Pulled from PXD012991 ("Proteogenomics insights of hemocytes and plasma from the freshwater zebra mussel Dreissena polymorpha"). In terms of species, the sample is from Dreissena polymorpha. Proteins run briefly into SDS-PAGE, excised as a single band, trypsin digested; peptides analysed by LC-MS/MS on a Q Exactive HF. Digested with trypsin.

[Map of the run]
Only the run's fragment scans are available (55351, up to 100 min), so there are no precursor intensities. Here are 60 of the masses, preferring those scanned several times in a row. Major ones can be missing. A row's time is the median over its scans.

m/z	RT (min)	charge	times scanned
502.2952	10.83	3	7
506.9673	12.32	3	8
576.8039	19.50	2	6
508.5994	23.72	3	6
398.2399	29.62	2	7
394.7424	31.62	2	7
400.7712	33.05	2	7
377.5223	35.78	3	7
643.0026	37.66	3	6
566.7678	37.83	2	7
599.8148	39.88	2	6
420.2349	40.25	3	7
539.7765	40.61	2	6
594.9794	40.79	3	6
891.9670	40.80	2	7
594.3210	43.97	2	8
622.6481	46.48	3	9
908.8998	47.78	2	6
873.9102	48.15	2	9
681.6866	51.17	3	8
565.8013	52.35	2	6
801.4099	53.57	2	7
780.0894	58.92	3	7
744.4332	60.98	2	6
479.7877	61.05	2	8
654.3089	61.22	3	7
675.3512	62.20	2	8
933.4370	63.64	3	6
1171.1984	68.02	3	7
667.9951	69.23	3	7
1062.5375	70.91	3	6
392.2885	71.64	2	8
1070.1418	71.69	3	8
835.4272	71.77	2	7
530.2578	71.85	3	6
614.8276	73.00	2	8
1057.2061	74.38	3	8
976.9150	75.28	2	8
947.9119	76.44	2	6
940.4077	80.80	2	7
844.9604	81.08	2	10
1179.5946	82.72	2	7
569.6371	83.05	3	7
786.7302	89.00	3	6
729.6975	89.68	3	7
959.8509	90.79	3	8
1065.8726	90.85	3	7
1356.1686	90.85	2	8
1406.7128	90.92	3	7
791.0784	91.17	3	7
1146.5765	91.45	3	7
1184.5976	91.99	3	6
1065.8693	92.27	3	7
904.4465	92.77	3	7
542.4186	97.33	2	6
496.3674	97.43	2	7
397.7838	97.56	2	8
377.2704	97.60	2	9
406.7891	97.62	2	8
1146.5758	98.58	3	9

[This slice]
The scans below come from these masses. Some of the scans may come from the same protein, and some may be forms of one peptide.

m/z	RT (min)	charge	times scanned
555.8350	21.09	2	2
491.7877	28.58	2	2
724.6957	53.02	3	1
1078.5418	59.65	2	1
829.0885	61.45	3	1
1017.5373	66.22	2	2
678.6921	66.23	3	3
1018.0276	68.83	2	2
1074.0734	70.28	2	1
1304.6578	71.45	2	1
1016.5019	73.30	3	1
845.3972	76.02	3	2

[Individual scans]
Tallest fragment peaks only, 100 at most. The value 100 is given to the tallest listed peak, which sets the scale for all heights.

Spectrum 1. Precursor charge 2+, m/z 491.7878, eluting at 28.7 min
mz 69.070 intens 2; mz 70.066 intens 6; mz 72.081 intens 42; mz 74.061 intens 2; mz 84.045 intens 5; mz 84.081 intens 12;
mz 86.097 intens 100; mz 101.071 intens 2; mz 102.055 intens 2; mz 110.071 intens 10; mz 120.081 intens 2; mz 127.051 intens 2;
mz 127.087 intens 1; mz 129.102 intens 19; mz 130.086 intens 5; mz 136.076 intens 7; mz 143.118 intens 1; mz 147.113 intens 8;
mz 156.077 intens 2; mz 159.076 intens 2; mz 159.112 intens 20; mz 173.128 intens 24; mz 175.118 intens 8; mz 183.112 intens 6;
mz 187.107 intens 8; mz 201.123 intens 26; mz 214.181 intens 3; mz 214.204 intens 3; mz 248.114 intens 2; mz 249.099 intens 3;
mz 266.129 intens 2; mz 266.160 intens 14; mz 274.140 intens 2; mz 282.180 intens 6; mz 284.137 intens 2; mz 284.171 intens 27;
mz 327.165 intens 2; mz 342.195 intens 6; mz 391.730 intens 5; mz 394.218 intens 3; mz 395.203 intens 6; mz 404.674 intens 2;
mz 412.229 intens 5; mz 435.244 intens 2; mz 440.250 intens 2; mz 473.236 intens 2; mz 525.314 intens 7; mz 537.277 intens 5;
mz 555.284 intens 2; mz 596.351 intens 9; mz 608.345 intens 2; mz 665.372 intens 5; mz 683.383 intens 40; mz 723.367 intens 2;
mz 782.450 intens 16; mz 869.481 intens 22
ID: ISVSALQHK
Conf.: confident, 99%
Protein: Uncharacterized protein (DPMN_118122, A0A9D4JN80)
Fragment matches: 72.08 is immonium V | 84.05 is immonium Q-17 | 84.08 is immonium K-17 | 86.10 is immonium L/I | 101.07 is immonium Q | 110.07 is immonium H | 129.10 is y(1)-18 | 130.09 is y(1)-17 | 147.11 is y(1) | 159.08 is int SA | 159.11 is int SV-28 | 173.13 is a(2) | 183.11 is b(2)-18 | 187.11 is int SV | 201.12 is b(2) | 266.16 is y(2)-18 | 274.14 is int SVS | 282.18 is b(3)-18 | 284.17 is y(2) | 342.20 is y(6)^2+ | 391.73 is y(7)^2+ | 394.22 is y(3)-18 | 395.20 is y(3)-17 | 412.23 is y(3) | 435.24 is y(8)^2+ | 440.25 is b(5)-18 | 525.31 is y(4) | 596.35 is y(5) | 665.37 is y(6)-18 | 683.38 is y(6) | 782.45 is y(7) | 869.48 is y(8)

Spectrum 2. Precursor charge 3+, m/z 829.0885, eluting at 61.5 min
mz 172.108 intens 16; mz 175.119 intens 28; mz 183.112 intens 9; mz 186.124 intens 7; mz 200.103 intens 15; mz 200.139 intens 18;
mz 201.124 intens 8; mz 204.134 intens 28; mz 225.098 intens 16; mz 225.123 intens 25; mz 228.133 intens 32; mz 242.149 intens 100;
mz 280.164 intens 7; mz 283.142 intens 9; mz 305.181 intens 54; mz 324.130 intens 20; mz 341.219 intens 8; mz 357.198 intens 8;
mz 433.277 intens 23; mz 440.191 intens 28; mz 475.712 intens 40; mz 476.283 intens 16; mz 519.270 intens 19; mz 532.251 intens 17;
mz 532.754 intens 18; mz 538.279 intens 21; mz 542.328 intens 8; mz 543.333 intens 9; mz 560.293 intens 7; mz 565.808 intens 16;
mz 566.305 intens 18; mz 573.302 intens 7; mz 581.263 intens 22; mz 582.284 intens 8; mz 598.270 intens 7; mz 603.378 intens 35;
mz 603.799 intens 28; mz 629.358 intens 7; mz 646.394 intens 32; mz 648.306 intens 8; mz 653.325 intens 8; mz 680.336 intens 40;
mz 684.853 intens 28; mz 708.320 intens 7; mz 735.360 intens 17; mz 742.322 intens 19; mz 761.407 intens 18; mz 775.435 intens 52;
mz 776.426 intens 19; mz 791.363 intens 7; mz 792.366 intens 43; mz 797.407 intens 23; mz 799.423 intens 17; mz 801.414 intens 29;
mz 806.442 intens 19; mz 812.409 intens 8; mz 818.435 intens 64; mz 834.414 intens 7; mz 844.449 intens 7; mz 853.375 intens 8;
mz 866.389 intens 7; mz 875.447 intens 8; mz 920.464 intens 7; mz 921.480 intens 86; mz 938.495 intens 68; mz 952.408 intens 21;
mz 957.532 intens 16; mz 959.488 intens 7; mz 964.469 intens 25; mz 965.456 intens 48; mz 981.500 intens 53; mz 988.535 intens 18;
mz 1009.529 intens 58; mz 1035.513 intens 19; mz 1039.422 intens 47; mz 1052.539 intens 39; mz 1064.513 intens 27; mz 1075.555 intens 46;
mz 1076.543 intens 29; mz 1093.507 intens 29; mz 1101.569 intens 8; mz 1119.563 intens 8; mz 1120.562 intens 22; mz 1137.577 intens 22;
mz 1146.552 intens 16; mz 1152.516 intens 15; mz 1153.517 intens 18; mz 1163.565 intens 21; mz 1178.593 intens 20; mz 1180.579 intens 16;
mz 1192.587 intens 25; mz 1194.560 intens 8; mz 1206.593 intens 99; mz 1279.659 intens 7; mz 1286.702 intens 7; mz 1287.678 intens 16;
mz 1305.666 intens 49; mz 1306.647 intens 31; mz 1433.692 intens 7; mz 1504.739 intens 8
ID: IQVGTVHADPGMVQAYGDGLK(carb)TGK
Conf.: fairly confident, 90%
Protein: Uncharacterized protein (DPMN_118122, A0A9D4JN80)
Fragment matches: 172.11 is int QA-28 | 183.11 is int TV-18 | 186.12 is y(2)-18 | 200.10 is int QA | 200.14 is int QV-28 | 201.12 is int TV | 204.13 is y(2) | 225.12 is b(2)-17 | 228.13 is int QV | 242.15 is b(2) | 305.18 is y(3) | 324.13 is int HAD | 341.22 is b(3) | 476.28 is y(4) | 538.28 is b(11)^2+ | 582.28 is y(11)-17^2+ | 603.80 is b(12)^2+ | 629.36 is y(6)-17 | 646.39 is y(6) | 653.33 is b(13)^2+ | 761.41 is y(7) | 801.41 is y(8)-17 | 806.44 is b(8) | 818.44 is y(8) | 834.41 is b(16)^2+ | 921.48 is b(9) | 964.47 is y(9)-17 | 981.50 is y(9) | 1035.51 is y(10)-17 | 1052.54 is y(10) | 1064.51 is y(21)-17^2+ | 1075.56 is b(11) | 1163.57 is y(11)-17 | 1178.59 is a(12) | 1180.58 is y(11) | 1206.59 is b(12) | 1279.66 is y(12) | 1305.67 is b(13) | 1433.69 is b(14) | 1504.74 is b(15)

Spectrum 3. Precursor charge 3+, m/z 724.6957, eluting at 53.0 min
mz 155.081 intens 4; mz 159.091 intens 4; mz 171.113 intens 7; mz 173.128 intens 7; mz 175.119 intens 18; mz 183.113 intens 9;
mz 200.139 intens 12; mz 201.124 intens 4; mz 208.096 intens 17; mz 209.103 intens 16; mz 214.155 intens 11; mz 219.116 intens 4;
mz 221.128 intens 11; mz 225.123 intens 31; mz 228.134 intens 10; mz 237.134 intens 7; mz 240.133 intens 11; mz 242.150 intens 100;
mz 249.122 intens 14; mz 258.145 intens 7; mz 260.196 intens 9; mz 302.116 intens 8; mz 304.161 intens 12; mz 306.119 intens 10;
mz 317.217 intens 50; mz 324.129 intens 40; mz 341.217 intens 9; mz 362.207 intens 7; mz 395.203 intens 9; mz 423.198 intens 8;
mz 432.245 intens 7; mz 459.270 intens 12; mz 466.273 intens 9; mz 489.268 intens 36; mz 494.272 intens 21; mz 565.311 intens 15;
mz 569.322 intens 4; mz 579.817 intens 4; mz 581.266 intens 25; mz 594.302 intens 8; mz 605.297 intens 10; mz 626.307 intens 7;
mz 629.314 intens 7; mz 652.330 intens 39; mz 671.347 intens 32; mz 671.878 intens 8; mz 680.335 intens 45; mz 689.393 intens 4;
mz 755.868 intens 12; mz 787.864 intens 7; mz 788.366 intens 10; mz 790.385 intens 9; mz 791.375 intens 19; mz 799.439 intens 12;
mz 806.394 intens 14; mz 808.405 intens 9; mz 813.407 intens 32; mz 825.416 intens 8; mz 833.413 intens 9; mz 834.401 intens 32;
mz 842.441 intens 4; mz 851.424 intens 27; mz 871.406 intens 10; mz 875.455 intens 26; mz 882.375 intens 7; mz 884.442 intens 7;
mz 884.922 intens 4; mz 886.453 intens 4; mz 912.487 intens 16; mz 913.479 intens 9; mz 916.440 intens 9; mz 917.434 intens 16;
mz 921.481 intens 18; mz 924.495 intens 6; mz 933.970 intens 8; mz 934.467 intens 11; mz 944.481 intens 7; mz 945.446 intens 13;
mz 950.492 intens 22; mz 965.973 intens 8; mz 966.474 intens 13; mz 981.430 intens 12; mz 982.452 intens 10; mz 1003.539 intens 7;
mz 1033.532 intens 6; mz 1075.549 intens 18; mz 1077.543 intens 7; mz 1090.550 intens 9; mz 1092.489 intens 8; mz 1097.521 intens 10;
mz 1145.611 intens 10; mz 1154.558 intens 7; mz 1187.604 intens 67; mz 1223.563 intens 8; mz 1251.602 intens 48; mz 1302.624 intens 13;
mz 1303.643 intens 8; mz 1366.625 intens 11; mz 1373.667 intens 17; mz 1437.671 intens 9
Against scan 2, the neutral mass is about 313.18 Da lighter. The peaks in common include scan 2's b(2), b(3), b(9) and b(11).
ID: IQVGTVHADPGM(ox)VQAYGDGLK
Conf.: confident, 99%
Protein: Uncharacterized protein (DPMN_118122, A0A9D4JN80)
Fragment matches: 214.16 is a(2) | 225.12 is b(2)-17 | 240.13 is int VGT-18 | 242.15 is b(2) | 258.15 is int VGT | 260.20 is y(2) | 302.12 is int PGM(ox) | 317.22 is y(3) | 324.13 is int HAD | 341.22 is b(3) | 395.20 is int GTVH | 423.20 is int VHAD | 432.25 is y(4) | 489.27 is y(5) | 594.30 is y(12)-64^2+ | 626.31 is y(12)^2+ | 652.33 is y(6) | 755.87 is y(15)-64^2+ | 787.86 is y(15)^2+ | 788.37 is y(15)^2+ isotope | 833.41 is y(8)-18 | 834.40 is y(8)-17 | 851.42 is y(8) | 916.44 is y(18)^2+ | 921.48 is b(9) | 933.97 is y(19)-64^2+ | 934.47 is y(19)-64^2+ isotope | 950.49 is y(9) | 965.97 is y(19)^2+ | 966.47 is y(19)^2+ isotope | 1033.53 is y(10)-64 | 1075.55 is b(11) | 1090.55 is y(11)-64 | 1097.52 is y(10) | 1154.56 is y(11) | 1187.60 is y(12)-64 | 1251.60 is y(12) | 1302.62 is y(13)-64 | 1303.64 is b(13)-18 | 1366.63 is y(13) | 1373.67 is y(14)-64 | 1437.67 is y(14)

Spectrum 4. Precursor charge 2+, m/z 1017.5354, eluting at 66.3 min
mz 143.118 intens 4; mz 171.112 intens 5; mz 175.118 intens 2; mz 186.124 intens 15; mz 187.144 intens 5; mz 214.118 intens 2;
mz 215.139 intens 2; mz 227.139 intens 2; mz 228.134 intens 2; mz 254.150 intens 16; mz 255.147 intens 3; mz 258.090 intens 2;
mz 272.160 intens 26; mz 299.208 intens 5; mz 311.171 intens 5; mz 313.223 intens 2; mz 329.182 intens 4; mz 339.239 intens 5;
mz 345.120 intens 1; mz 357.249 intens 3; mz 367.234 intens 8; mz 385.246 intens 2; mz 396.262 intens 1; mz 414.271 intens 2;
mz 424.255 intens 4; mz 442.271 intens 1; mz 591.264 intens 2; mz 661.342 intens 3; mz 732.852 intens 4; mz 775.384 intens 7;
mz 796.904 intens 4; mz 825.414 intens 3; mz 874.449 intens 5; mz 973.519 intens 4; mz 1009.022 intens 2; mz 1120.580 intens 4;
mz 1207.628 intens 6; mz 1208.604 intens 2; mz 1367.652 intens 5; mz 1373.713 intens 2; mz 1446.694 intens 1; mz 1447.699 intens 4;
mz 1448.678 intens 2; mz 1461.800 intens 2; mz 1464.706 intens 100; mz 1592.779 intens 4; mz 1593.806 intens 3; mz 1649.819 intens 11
ID: GLTIGKPC(cam)SFVVNFNGAPR
Conf.: confident, 99%
Protein: Uncharacterized protein (DPMN_118122, A0A9D4JN80)
Fragment matches: 143.12 is a(2) | 171.11 is b(2) | 175.12 is y(1) | 186.12 is int GK | 187.14 is int LT-28 | 214.12 is int VN | 215.14 is int LT | 254.15 is b(3)-18 | 255.15 is y(2)-17 | 258.09 is int PC(cam) | 272.16 is b(3) | 299.21 is int IGK | 345.12 is int PC(cam)S | 357.25 is a(4) | 367.23 is b(4)-18 | 385.25 is b(4) | 396.26 is int IGKP | 414.27 is a(5) | 424.26 is b(5)-18 | 442.27 is b(5) | 661.34 is y(6) | 732.85 is y(13)^2+ | 775.38 is y(7) | 796.90 is y(14)^2+ | 825.41 is y(15)^2+ | 874.45 is y(8) | 973.52 is y(9) | 1009.02 is prec-17^2+ | 1120.58 is y(10) | 1207.63 is y(11) | 1367.65 is y(12) | 1373.71 is b(13) | 1446.69 is y(13)-18 | 1464.71 is y(13) | 1649.82 is y(15)

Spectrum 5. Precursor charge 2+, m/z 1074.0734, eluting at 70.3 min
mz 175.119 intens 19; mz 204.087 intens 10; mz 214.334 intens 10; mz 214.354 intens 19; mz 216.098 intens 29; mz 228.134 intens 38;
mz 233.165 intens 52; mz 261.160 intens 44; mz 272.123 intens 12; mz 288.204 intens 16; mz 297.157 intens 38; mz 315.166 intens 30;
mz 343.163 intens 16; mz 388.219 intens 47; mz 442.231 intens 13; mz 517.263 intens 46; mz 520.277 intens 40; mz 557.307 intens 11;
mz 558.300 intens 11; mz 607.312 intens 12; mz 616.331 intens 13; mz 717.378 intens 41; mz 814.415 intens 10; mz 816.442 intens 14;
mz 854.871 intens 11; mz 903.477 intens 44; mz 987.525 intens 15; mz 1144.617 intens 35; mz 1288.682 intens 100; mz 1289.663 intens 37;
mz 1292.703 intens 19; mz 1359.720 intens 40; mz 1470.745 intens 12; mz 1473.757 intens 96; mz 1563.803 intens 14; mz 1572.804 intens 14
ID: FIVNTVNAGSGALSVTVEGPSK
Conf.: confident, 99%
Protein: Uncharacterized protein (DPMN_118122, A0A9D4JN80)
Fragment matches: 216.10 is int NT | 233.17 is a(2) | 261.16 is b(2) | 297.16 is int VNT-18 | 315.17 is int VNT | 388.22 is y(4) | 517.26 is y(5) | 557.31 is b(5)-18 | 558.30 is b(5)-17 | 616.33 is y(6) | 717.38 is y(7) | 816.44 is y(8) | 903.48 is y(9) | 1144.62 is y(12) | 1288.68 is y(14) | 1359.72 is y(15) | 1473.76 is y(16) | 1572.80 is y(17)

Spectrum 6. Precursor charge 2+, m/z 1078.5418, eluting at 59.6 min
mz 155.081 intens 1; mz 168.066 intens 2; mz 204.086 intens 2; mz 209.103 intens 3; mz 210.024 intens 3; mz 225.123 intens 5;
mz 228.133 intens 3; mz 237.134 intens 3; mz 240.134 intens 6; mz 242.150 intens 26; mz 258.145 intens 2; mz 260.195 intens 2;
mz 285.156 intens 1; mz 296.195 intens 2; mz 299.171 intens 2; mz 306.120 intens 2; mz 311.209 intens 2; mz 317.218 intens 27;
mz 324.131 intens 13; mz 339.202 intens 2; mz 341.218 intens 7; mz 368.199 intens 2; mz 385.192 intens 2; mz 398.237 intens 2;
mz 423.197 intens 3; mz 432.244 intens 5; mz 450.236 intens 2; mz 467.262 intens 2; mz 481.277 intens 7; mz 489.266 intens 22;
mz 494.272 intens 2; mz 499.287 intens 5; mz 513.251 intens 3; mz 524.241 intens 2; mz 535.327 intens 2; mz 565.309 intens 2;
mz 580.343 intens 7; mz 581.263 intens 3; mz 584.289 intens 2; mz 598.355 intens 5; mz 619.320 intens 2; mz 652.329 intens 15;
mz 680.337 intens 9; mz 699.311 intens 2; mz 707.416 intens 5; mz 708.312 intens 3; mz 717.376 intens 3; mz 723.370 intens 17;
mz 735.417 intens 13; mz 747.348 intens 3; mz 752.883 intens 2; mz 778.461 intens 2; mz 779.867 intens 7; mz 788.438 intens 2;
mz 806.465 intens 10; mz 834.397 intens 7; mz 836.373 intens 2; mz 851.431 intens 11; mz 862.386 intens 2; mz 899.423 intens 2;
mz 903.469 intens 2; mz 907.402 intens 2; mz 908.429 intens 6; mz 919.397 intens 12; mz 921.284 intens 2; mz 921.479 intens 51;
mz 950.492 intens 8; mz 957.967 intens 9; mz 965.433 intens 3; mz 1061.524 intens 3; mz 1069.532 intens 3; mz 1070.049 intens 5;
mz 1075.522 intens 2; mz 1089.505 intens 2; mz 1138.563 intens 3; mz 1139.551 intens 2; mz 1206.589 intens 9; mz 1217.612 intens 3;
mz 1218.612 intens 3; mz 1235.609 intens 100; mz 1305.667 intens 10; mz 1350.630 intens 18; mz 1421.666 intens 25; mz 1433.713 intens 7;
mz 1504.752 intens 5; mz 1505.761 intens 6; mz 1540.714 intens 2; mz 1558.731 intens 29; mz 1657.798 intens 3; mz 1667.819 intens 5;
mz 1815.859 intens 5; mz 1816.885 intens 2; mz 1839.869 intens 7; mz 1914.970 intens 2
Compared with scan 3, this peptide measures about 16.00 Da lighter. Recurring here: that scan's b(9), y(2), y(3), y(4), y(5), y(6), y(8) and y(9). Shifted by that mass, divided by the ion's charge: that scan's y(11) to 1138.56, y(12) to 1235.61, y(13) to 1350.63, y(14) to 1421.67, y(15)^2+ to 779.87.
ID: IQVGTVHADPGMVQAYGDGLK
Conf.: confident, 99%
Protein: Uncharacterized protein (DPMN_118122, A0A9D4JN80)
Fragment matches: 155.08 is int PG | 209.10 is int HA | 225.12 is b(2)-17 | 228.13 is int QV | 237.13 is int VH | 240.13 is int VGT-18 | 242.15 is b(2) | 258.15 is int VGT | 260.20 is y(2) | 285.16 is int QVG | 299.17 is int VQA | 317.22 is y(3) | 324.13 is int HAD | 341.22 is b(3) | 385.19 is int PGMV | 398.24 is b(4) | 423.20 is int VHAD | 432.24 is y(4) | 481.28 is b(5)-18 | 489.27 is y(5) | 499.29 is b(5) | 513.25 is int PGMVQ | 580.34 is b(6)-18 | 584.29 is int PGMVQA | 598.36 is b(6) | 652.33 is y(6) | 707.42 is a(7) | 723.37 is y(7) | 735.42 is b(7) | 752.88 is b(15)^2+ | 779.87 is y(15)^2+ | 788.44 is b(8)-18 | 834.40 is y(8)-17 | 851.43 is y(8) | 899.42 is y(18)-18^2+ | 903.47 is b(9)-18 | 908.43 is y(18)^2+ | 921.48 is b(9) | 950.49 is y(9) | 957.97 is y(19)^2+ | 1069.53 is prec-18^2+ | 1138.56 is y(11) | 1206.59 is b(12) | 1217.61 is y(12)-18 | 1218.61 is y(12)-18 isotope | 1235.61 is y(12) | 1305.67 is b(13) | 1350.63 is y(13) | 1421.67 is y(14) | 1433.71 is b(14) | 1504.75 is b(15) | 1505.76 is b(15) isotope | 1540.71 is y(15)-18 | 1558.73 is y(15) | 1657.80 is y(16) | 1667.82 is b(16) | 1815.86 is y(18) | 1839.87 is b(18)

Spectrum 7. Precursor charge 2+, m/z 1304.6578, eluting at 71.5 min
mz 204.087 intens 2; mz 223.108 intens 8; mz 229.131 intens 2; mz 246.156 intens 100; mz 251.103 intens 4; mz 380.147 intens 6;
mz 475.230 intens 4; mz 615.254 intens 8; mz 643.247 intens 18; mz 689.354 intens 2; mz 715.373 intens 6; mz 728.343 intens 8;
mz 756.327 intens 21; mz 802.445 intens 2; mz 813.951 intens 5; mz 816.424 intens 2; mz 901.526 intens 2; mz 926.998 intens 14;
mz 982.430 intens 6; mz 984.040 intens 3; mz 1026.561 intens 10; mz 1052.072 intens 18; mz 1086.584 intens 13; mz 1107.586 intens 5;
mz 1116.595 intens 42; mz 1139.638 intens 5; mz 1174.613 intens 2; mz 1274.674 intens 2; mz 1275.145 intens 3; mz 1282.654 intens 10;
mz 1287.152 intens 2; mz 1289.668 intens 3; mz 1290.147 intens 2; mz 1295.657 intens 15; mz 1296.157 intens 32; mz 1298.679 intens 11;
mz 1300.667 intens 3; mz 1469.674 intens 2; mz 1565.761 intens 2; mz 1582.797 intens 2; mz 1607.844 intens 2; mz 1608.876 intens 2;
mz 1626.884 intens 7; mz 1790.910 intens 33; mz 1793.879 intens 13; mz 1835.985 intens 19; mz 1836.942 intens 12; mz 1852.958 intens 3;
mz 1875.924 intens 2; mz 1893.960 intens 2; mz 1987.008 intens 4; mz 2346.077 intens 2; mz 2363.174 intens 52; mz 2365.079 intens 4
ID: FNDEHIPESPFRIPITPSIGDAR
Conf.: fairly confident, 90%
Protein: Uncharacterized protein (DPMN_118122, A0A9D4JN80)
Fragment matches: 229.13 is y(2)-17 | 246.16 is y(2) | 615.25 is a(5) | 643.25 is b(5) | 715.37 is y(7) | 756.33 is b(6) | 813.95 is y(15)^2+ | 816.42 is y(8) | 927.00 is y(17)^2+ | 982.43 is b(8) | 1026.56 is y(10) | 1052.07 is y(19)^2+ | 1107.59 is y(20)-18^2+ | 1116.60 is y(20)^2+ | 1139.64 is y(11) | 1295.66 is prec-18^2+ | 1296.16 is prec-17^2+ | 1469.67 is b(12) | 1565.76 is b(13)-17 | 1608.88 is y(15)-18 | 1626.88 is y(15) | 1835.99 is y(17)-17 | 1852.96 is y(17) | 1875.92 is b(16)-18 | 1893.96 is b(16) | 2363.17 is b(21)

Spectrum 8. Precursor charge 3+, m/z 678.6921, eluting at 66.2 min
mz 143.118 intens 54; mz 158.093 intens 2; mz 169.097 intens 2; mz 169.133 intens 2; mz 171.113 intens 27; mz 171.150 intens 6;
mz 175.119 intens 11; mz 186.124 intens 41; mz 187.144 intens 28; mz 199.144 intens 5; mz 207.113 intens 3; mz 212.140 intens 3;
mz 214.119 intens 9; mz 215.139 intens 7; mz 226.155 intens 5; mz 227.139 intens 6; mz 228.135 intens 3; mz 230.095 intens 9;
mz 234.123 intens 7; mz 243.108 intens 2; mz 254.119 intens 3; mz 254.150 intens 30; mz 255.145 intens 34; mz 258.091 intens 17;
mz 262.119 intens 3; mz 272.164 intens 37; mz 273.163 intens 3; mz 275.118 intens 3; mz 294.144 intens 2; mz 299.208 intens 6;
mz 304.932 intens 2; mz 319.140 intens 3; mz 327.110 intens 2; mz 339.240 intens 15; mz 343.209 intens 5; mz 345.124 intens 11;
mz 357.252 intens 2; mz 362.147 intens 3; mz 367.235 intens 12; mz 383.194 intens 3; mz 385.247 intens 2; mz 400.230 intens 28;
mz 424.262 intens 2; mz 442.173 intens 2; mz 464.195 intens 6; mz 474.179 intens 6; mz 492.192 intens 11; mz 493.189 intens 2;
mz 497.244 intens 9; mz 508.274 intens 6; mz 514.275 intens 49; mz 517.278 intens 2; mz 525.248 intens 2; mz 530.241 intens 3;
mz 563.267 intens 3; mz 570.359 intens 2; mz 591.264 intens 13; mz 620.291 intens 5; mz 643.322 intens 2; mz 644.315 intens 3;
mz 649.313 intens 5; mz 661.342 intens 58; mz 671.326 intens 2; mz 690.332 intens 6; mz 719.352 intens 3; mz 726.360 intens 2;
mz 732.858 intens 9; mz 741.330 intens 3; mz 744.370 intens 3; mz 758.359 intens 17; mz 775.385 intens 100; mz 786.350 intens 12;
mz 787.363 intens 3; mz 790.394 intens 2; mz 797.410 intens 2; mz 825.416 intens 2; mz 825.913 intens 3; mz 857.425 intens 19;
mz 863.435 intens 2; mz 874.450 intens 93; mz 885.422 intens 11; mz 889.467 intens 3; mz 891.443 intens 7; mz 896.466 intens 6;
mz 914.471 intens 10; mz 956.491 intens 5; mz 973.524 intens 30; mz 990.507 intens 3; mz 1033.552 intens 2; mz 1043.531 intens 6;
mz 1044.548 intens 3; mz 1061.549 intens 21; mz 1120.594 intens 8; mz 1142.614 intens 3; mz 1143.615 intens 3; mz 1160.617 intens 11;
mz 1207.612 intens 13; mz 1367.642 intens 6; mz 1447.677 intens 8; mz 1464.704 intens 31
The same neutral mass as scan 4, in a different charge state and at about the same time. Recurring here: scan 4's y(8), y(9), y(10), y(11), y(12), y(13), y(13)^2+ and y(15)^2+.
ID: GLTIGKPC(cam)SFVVNFNGAPR
Conf.: confident, 99%
Protein: Uncharacterized protein (DPMN_118122, A0A9D4JN80)
Fragment matches: 143.12 is a(2) | 158.09 is y(1)-17 | 169.10 is int AP | 171.11 is b(2) | 171.15 is int VV-28 | 175.12 is y(1) | 186.12 is int GK | 187.14 is int LT-28 | 199.14 is int VV | 214.12 is int VN | 215.14 is int LT | 226.16 is int KP | 230.10 is int PC(cam)-28 | 234.12 is int NF-28 | 243.11 is int NGA | 254.15 is b(3)-18 | 255.15 is y(2)-17 | 258.09 is int PC(cam) | 262.12 is int NF | 272.16 is b(3) | 299.21 is int IGK | 319.14 is int FNG | 327.11 is int PC(cam)S-18 | 343.21 is y(3) | 345.12 is int PC(cam)S | 357.25 is a(4) | 367.24 is b(4)-18 | 385.25 is b(4) | 400.23 is y(4) | 424.26 is b(5)-18 | 492.19 is int PC(cam)SF | 497.24 is y(5)-17 | 514.28 is y(5) | 570.36 is b(6) | 591.26 is int PC(cam)SFV | 644.32 is y(6)-17 | 661.34 is y(6) | 690.33 is int PC(cam)SFVV | 732.86 is y(13)^2+ | 758.36 is y(7)-17 | 775.39 is y(7) | 825.42 is y(15)^2+ | 825.91 is y(15)^2+ isotope | 857.43 is y(8)-17 | 874.45 is y(8) | 896.47 is b(9)-18 | 914.47 is b(9) | 956.49 is y(9)-17 | 973.52 is y(9) | 1033.55 is a(10) | 1043.53 is b(10)-18 | 1061.55 is b(10) | 1120.59 is y(10) | 1142.61 is b(11)-18 | 1143.62 is b(11)-18 isotope | 1160.62 is b(11) | 1207.61 is y(11) | 1367.64 is y(12) | 1447.68 is y(13)-17 | 1464.70 is y(13)

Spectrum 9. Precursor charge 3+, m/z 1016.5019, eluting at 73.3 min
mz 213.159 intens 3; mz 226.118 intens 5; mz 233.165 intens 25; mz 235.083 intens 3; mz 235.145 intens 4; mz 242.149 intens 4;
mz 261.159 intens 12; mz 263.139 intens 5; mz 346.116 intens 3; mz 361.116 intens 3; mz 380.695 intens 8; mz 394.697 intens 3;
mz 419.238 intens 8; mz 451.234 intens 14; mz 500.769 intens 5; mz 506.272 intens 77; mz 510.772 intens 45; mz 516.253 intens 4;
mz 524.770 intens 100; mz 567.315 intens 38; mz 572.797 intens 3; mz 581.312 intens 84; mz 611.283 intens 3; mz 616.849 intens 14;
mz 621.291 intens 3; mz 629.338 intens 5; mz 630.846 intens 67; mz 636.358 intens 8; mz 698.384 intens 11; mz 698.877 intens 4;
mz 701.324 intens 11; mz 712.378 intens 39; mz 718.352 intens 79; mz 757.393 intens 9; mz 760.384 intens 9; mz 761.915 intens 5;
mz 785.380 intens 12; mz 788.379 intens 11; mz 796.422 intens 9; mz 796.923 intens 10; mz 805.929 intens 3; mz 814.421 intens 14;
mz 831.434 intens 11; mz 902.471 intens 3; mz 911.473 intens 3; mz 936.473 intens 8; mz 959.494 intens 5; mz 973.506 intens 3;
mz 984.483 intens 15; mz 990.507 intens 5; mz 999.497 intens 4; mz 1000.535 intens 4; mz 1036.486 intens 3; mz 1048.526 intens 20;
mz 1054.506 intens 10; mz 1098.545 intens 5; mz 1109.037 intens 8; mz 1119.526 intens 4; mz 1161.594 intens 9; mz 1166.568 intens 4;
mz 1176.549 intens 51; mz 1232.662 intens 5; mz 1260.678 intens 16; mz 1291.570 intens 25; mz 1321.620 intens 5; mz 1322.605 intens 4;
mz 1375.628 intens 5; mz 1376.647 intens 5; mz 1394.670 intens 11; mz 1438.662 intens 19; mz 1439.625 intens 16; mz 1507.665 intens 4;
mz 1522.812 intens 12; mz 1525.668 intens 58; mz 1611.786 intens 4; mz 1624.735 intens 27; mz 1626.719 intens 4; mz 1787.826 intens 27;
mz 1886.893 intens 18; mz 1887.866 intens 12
ID: FIPRENGPHLVYVSFDGC(cam)QIPDSPFR
Conf.: confident, 99%
Protein: Uncharacterized protein (DPMN_118122, A0A9D4JN80)
Fragment matches: 213.16 is int LV | 233.17 is a(2) | 235.15 is int VY-28 | 242.15 is int QI | 261.16 is b(2) | 263.14 is int VY | 346.12 is int GC(cam)Q | 419.24 is y(3) | 506.27 is y(4) | 516.25 is b(9)-17^2+ | 524.77 is b(9)^2+ | 572.80 is b(10)-17^2+ | 581.31 is b(10)^2+ | 621.29 is y(5) | 630.85 is b(11)^2+ | 701.32 is y(6)-17 | 712.38 is b(12)^2+ | 718.35 is y(6) | 757.39 is b(6) | 761.92 is b(13)^2+ | 796.92 is b(14)-17^2+ | 814.42 is b(7) | 831.43 is y(7) | 911.47 is b(8) | 936.47 is b(16)^2+ | 959.49 is y(8) | 1036.49 is b(18)-17^2+ | 1048.53 is b(9) | 1109.04 is b(19)^2+ | 1119.53 is y(9) | 1176.55 is y(10) | 1260.68 is b(11) | 1291.57 is y(11) | 1507.67 is y(13)-18 | 1522.81 is b(13) | 1525.67 is y(13) | 1624.74 is y(14) | 1787.83 is y(15) | 1886.89 is y(16)

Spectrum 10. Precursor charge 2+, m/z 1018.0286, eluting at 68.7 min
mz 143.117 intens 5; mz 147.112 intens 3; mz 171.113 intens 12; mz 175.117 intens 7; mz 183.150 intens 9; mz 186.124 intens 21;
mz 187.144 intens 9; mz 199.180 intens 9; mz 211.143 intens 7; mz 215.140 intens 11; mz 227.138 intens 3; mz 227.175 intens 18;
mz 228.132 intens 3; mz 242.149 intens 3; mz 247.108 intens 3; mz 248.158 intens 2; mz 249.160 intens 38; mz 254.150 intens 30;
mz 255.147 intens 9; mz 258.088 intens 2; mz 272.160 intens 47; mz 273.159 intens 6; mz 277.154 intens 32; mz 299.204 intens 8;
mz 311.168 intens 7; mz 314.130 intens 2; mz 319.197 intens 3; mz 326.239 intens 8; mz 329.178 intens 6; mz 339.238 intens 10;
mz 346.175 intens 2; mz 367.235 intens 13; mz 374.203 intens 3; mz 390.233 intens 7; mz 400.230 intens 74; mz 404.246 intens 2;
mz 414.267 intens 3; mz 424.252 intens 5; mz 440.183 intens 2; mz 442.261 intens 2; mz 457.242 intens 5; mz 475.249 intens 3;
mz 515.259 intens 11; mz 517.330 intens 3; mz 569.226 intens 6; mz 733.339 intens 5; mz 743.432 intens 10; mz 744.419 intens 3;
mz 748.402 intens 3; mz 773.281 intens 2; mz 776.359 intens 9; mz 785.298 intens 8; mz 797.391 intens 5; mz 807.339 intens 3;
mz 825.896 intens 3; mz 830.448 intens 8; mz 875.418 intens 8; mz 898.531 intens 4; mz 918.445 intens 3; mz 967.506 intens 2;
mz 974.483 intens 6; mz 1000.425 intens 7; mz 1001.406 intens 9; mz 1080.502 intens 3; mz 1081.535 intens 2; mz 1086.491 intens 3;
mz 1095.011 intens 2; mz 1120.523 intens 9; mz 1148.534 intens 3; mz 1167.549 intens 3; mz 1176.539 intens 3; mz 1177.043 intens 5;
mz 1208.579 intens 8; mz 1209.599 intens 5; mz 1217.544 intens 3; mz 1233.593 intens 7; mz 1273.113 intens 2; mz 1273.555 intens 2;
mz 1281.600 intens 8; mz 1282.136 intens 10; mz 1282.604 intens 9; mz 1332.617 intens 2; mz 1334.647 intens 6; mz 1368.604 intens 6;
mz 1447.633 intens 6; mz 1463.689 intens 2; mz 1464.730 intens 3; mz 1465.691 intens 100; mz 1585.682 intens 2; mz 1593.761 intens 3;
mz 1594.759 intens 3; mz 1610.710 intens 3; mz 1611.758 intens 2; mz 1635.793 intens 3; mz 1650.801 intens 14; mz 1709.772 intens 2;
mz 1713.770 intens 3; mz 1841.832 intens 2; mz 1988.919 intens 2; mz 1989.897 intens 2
Against scan 4, this peptide measures about 0.99 Da heavier. Recurring here: scan 4's b(2), b(3), b(5) and y(1). Moved by the same mass, divided by the ion's charge: that scan's y(7) to 776.36, y(8) to 875.42, y(9) to 974.48, y(13) to 1465.69, y(13)^2+ to 733.34.
ID: GLTIGKPC(cam)SFVVNFN(deam)GAPR
Conf.: confident, 99%
Protein: Uncharacterized protein (DPMN_118122, A0A9D4JN80)
Fragment matches: 143.12 is a(2) | 171.11 is b(2) | 175.12 is y(1) | 186.12 is int GK | 254.15 is b(3)-18 | 255.15 is y(2)-17 | 258.09 is int PC(cam) | 272.16 is b(3) | 299.20 is int IGK | 367.24 is b(4)-18 | 400.23 is y(4) | 414.27 is a(5) | 424.25 is b(5)-18 | 442.26 is b(5) | 515.26 is y(5) | 733.34 is y(13)^2+ | 776.36 is y(7) | 797.39 is y(14)^2+ | 825.90 is y(15)^2+ | 875.42 is y(8) | 974.48 is y(9) | 1208.58 is y(11) | 1368.60 is y(12) | 1465.69 is y(13) | 1593.76 is y(14) | 1594.76 is y(14) isotope | 1635.79 is b(15) | 1650.80 is y(15)

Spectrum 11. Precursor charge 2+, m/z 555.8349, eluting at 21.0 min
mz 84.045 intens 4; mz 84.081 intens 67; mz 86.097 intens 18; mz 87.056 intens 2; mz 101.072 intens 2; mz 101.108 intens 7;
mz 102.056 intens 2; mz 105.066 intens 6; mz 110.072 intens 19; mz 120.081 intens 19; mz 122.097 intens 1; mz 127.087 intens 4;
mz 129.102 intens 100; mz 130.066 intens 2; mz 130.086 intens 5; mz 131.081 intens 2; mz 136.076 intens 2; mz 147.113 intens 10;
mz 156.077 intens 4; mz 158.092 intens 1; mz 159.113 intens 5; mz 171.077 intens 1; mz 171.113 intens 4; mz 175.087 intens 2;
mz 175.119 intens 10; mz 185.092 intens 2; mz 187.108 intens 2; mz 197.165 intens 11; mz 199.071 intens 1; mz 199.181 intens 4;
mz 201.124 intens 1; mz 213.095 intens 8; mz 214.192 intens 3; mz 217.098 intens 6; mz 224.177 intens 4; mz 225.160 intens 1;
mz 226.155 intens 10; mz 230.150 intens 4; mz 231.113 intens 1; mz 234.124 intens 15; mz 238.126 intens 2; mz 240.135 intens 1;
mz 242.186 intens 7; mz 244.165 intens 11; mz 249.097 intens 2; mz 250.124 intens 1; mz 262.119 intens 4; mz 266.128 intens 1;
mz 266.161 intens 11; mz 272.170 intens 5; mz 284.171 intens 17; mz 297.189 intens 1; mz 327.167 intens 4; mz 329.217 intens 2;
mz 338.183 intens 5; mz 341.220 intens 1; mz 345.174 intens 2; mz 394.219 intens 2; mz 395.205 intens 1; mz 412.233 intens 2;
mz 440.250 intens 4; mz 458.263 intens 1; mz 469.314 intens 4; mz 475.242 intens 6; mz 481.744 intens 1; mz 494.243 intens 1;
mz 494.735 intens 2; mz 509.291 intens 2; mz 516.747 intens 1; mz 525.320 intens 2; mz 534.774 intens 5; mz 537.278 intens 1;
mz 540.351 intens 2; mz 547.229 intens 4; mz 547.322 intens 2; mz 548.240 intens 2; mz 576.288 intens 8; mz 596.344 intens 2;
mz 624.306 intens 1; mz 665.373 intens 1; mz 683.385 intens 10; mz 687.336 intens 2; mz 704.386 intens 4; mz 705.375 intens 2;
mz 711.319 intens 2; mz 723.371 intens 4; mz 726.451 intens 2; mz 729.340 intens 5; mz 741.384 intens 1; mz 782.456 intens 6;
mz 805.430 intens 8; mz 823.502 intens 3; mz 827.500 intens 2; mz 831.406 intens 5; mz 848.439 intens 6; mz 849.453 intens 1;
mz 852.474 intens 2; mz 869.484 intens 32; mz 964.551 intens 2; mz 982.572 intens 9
Relative to scan 1, this peptide measures about 128.09 Da heavier. Recurring here: that scan's y(1), y(2), y(3), y(4), y(5), y(6), y(7) and y(8). Moved by the same mass: scan 1's b(2) to 329.22 (b(3) here).
ID: KISVSALQHK
Conf.: confident, 99%
Protein: Uncharacterized protein (DPMN_118122, A0A9D4JN80)
Fragment matches: 84.05 is immonium Q-17 | 84.08 is immonium K-17 | 86.10 is immonium L/I | 101.07 is immonium Q | 101.11 is a(1) | 110.07 is immonium H | 129.10 is y(1)-18 | 130.09 is y(1)-17 | 147.11 is y(1) | 214.19 is a(2) | 224.18 is b(2)-18 | 225.16 is b(2)-17 | 242.19 is b(2) | 266.16 is y(2)-18 | 284.17 is y(2) | 329.22 is b(3) | 341.22 is b(7)-18^2+ | 345.17 is int SVSA | 394.22 is y(3)-18 | 395.21 is y(3)-17 | 412.23 is y(3) | 525.32 is y(4) | 547.32 is prec-17^2+ | 596.34 is y(5) | 665.37 is y(6)-18 | 683.39 is y(6) | 782.46 is y(7) | 827.50 is b(8) | 852.47 is y(8)-17 | 869.48 is y(8) | 964.55 is b(9) | 982.57 is y(9)

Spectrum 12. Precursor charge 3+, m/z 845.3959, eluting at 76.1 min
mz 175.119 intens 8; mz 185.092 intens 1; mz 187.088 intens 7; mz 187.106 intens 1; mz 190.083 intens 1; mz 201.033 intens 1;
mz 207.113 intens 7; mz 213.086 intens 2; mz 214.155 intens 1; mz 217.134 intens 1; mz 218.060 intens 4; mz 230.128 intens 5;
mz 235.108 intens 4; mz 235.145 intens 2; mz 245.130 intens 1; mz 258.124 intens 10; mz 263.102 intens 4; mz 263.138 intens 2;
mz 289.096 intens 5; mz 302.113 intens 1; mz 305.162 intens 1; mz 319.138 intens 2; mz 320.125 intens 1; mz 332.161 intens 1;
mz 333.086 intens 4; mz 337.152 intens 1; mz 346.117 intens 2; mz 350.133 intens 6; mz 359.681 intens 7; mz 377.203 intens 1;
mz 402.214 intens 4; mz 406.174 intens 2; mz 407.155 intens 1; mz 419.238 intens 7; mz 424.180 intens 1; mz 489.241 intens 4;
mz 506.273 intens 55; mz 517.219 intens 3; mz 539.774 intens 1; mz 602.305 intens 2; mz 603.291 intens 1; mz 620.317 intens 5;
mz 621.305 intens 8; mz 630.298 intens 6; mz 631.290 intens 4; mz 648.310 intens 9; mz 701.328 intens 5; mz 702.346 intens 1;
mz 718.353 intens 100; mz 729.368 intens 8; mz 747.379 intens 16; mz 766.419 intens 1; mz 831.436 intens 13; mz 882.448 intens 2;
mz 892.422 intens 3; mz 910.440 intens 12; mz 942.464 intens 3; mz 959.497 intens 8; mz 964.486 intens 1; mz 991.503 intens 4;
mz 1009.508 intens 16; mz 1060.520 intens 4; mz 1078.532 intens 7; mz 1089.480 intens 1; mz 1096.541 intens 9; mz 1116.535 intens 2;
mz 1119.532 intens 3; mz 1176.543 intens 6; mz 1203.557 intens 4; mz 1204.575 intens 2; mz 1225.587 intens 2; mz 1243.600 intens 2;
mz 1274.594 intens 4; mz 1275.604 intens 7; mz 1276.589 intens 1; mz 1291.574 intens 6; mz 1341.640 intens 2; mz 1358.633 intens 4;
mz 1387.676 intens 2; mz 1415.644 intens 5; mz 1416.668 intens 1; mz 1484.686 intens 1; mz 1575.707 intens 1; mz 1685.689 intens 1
Against scan 9, the neutral mass is about 513.32 Da lighter. The peaks in common include scan 9's y(4), y(5), y(6), y(7), y(8), y(9), y(10) and y(11). Moved by the same mass: that scan's b(13) to 1009.51 (b(9) here).
ID: ENGPHLVYVSFDGC(cam)QIPDSPFR
Conf.: confident, 99%
Protein: Uncharacterized protein (DPMN_118122, A0A9D4JN80)
Fragment matches: 175.12 is y(1) | 185.09 is int SP | 207.11 is int SF-28 | 213.09 is int PD | 218.06 is int GC(cam) | 235.11 is int SF | 235.15 is int VY-28 | 245.13 is y(4)-17^2+ | 263.10 is int FD | 263.14 is int VY | 289.10 is int C(cam)Q | 305.16 is y(2)-17 | 320.13 is int FDG | 332.16 is int SPF | 333.09 is int DGC(cam) | 346.12 is int GC(cam)Q | 350.13 is int SFD | 359.68 is y(6)^2+ | 402.21 is y(3)-17 | 407.16 is int SFDG | 419.24 is y(3) | 489.24 is y(4)-17 | 506.27 is y(4) | 517.22 is b(5)-18 | 539.77 is b(10)-18^2+ | 603.29 is y(5)-18 | 620.32 is a(6) | 621.31 is y(5) | 630.30 is b(6)-18 | 631.29 is b(6)-17 | 648.31 is b(6) | 701.33 is y(6)-17 | 718.35 is y(6) | 729.37 is b(7)-18 | 747.38 is b(7) | 831.44 is y(7) | 882.45 is a(8) | 892.42 is b(8)-18 | 910.44 is b(8) | 942.46 is y(8)-17 | 959.50 is y(8) | 991.50 is b(9)-18 | 1009.51 is b(9) | 1078.53 is b(10)-18 | 1096.54 is b(10) | 1119.53 is y(9) | 1176.54 is y(10) | 1225.59 is b(11)-18 | 1243.60 is b(11) | 1291.57 is y(11) | 1358.63 is b(12) | 1415.64 is b(13) | 1575.71 is b(14)

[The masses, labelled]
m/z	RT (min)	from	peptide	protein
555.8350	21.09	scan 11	KISVSALQHK	Uncharacterized protein (A0A9D4JN80)
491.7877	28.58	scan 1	ISVSALQHK	Uncharacterized protein (A0A9D4JN80)
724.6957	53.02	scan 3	IQVGTVHADPGM(ox)VQAYGDGLK	Uncharacterized protein (A0A9D4JN80)
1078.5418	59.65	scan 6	IQVGTVHADPGMVQAYGDGLK	Uncharacterized protein (A0A9D4JN80)
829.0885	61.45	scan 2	IQVGTVHADPGMVQAYGDGLK(carb)TGK	Uncharacterized protein (A0A9D4JN80)
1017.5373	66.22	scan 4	GLTIGKPC(cam)SFVVNFNGAPR	Uncharacterized protein (A0A9D4JN80)
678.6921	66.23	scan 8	GLTIGKPC(cam)SFVVNFNGAPR	Uncharacterized protein (A0A9D4JN80)
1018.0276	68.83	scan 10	GLTIGKPC(cam)SFVVNFN(deam)GAPR	Uncharacterized protein (A0A9D4JN80)
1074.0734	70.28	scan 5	FIVNTVNAGSGALSVTVEGPSK	Uncharacterized protein (A0A9D4JN80)
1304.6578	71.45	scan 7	FNDEHIPESPFRIPITPSIGDAR	Uncharacterized protein (A0A9D4JN80)
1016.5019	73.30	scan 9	FIPRENGPHLVYVSFDGC(cam)QIPDSPFR	Uncharacterized protein (A0A9D4JN80)
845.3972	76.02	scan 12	ENGPHLVYVSFDGC(cam)QIPDSPFR	Uncharacterized protein (A0A9D4JN80)

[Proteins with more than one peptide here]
- Scans 1, 2, 3, 4, 5, 6, 7, 8, 9, 10, 11 and 12: 9 peptides of Uncharacterized protein (DPMN_118122, A0A9D4JN80). These scans cover residues 3506-3557, 3588-3637 and 3644-3665 of its 3838 residues.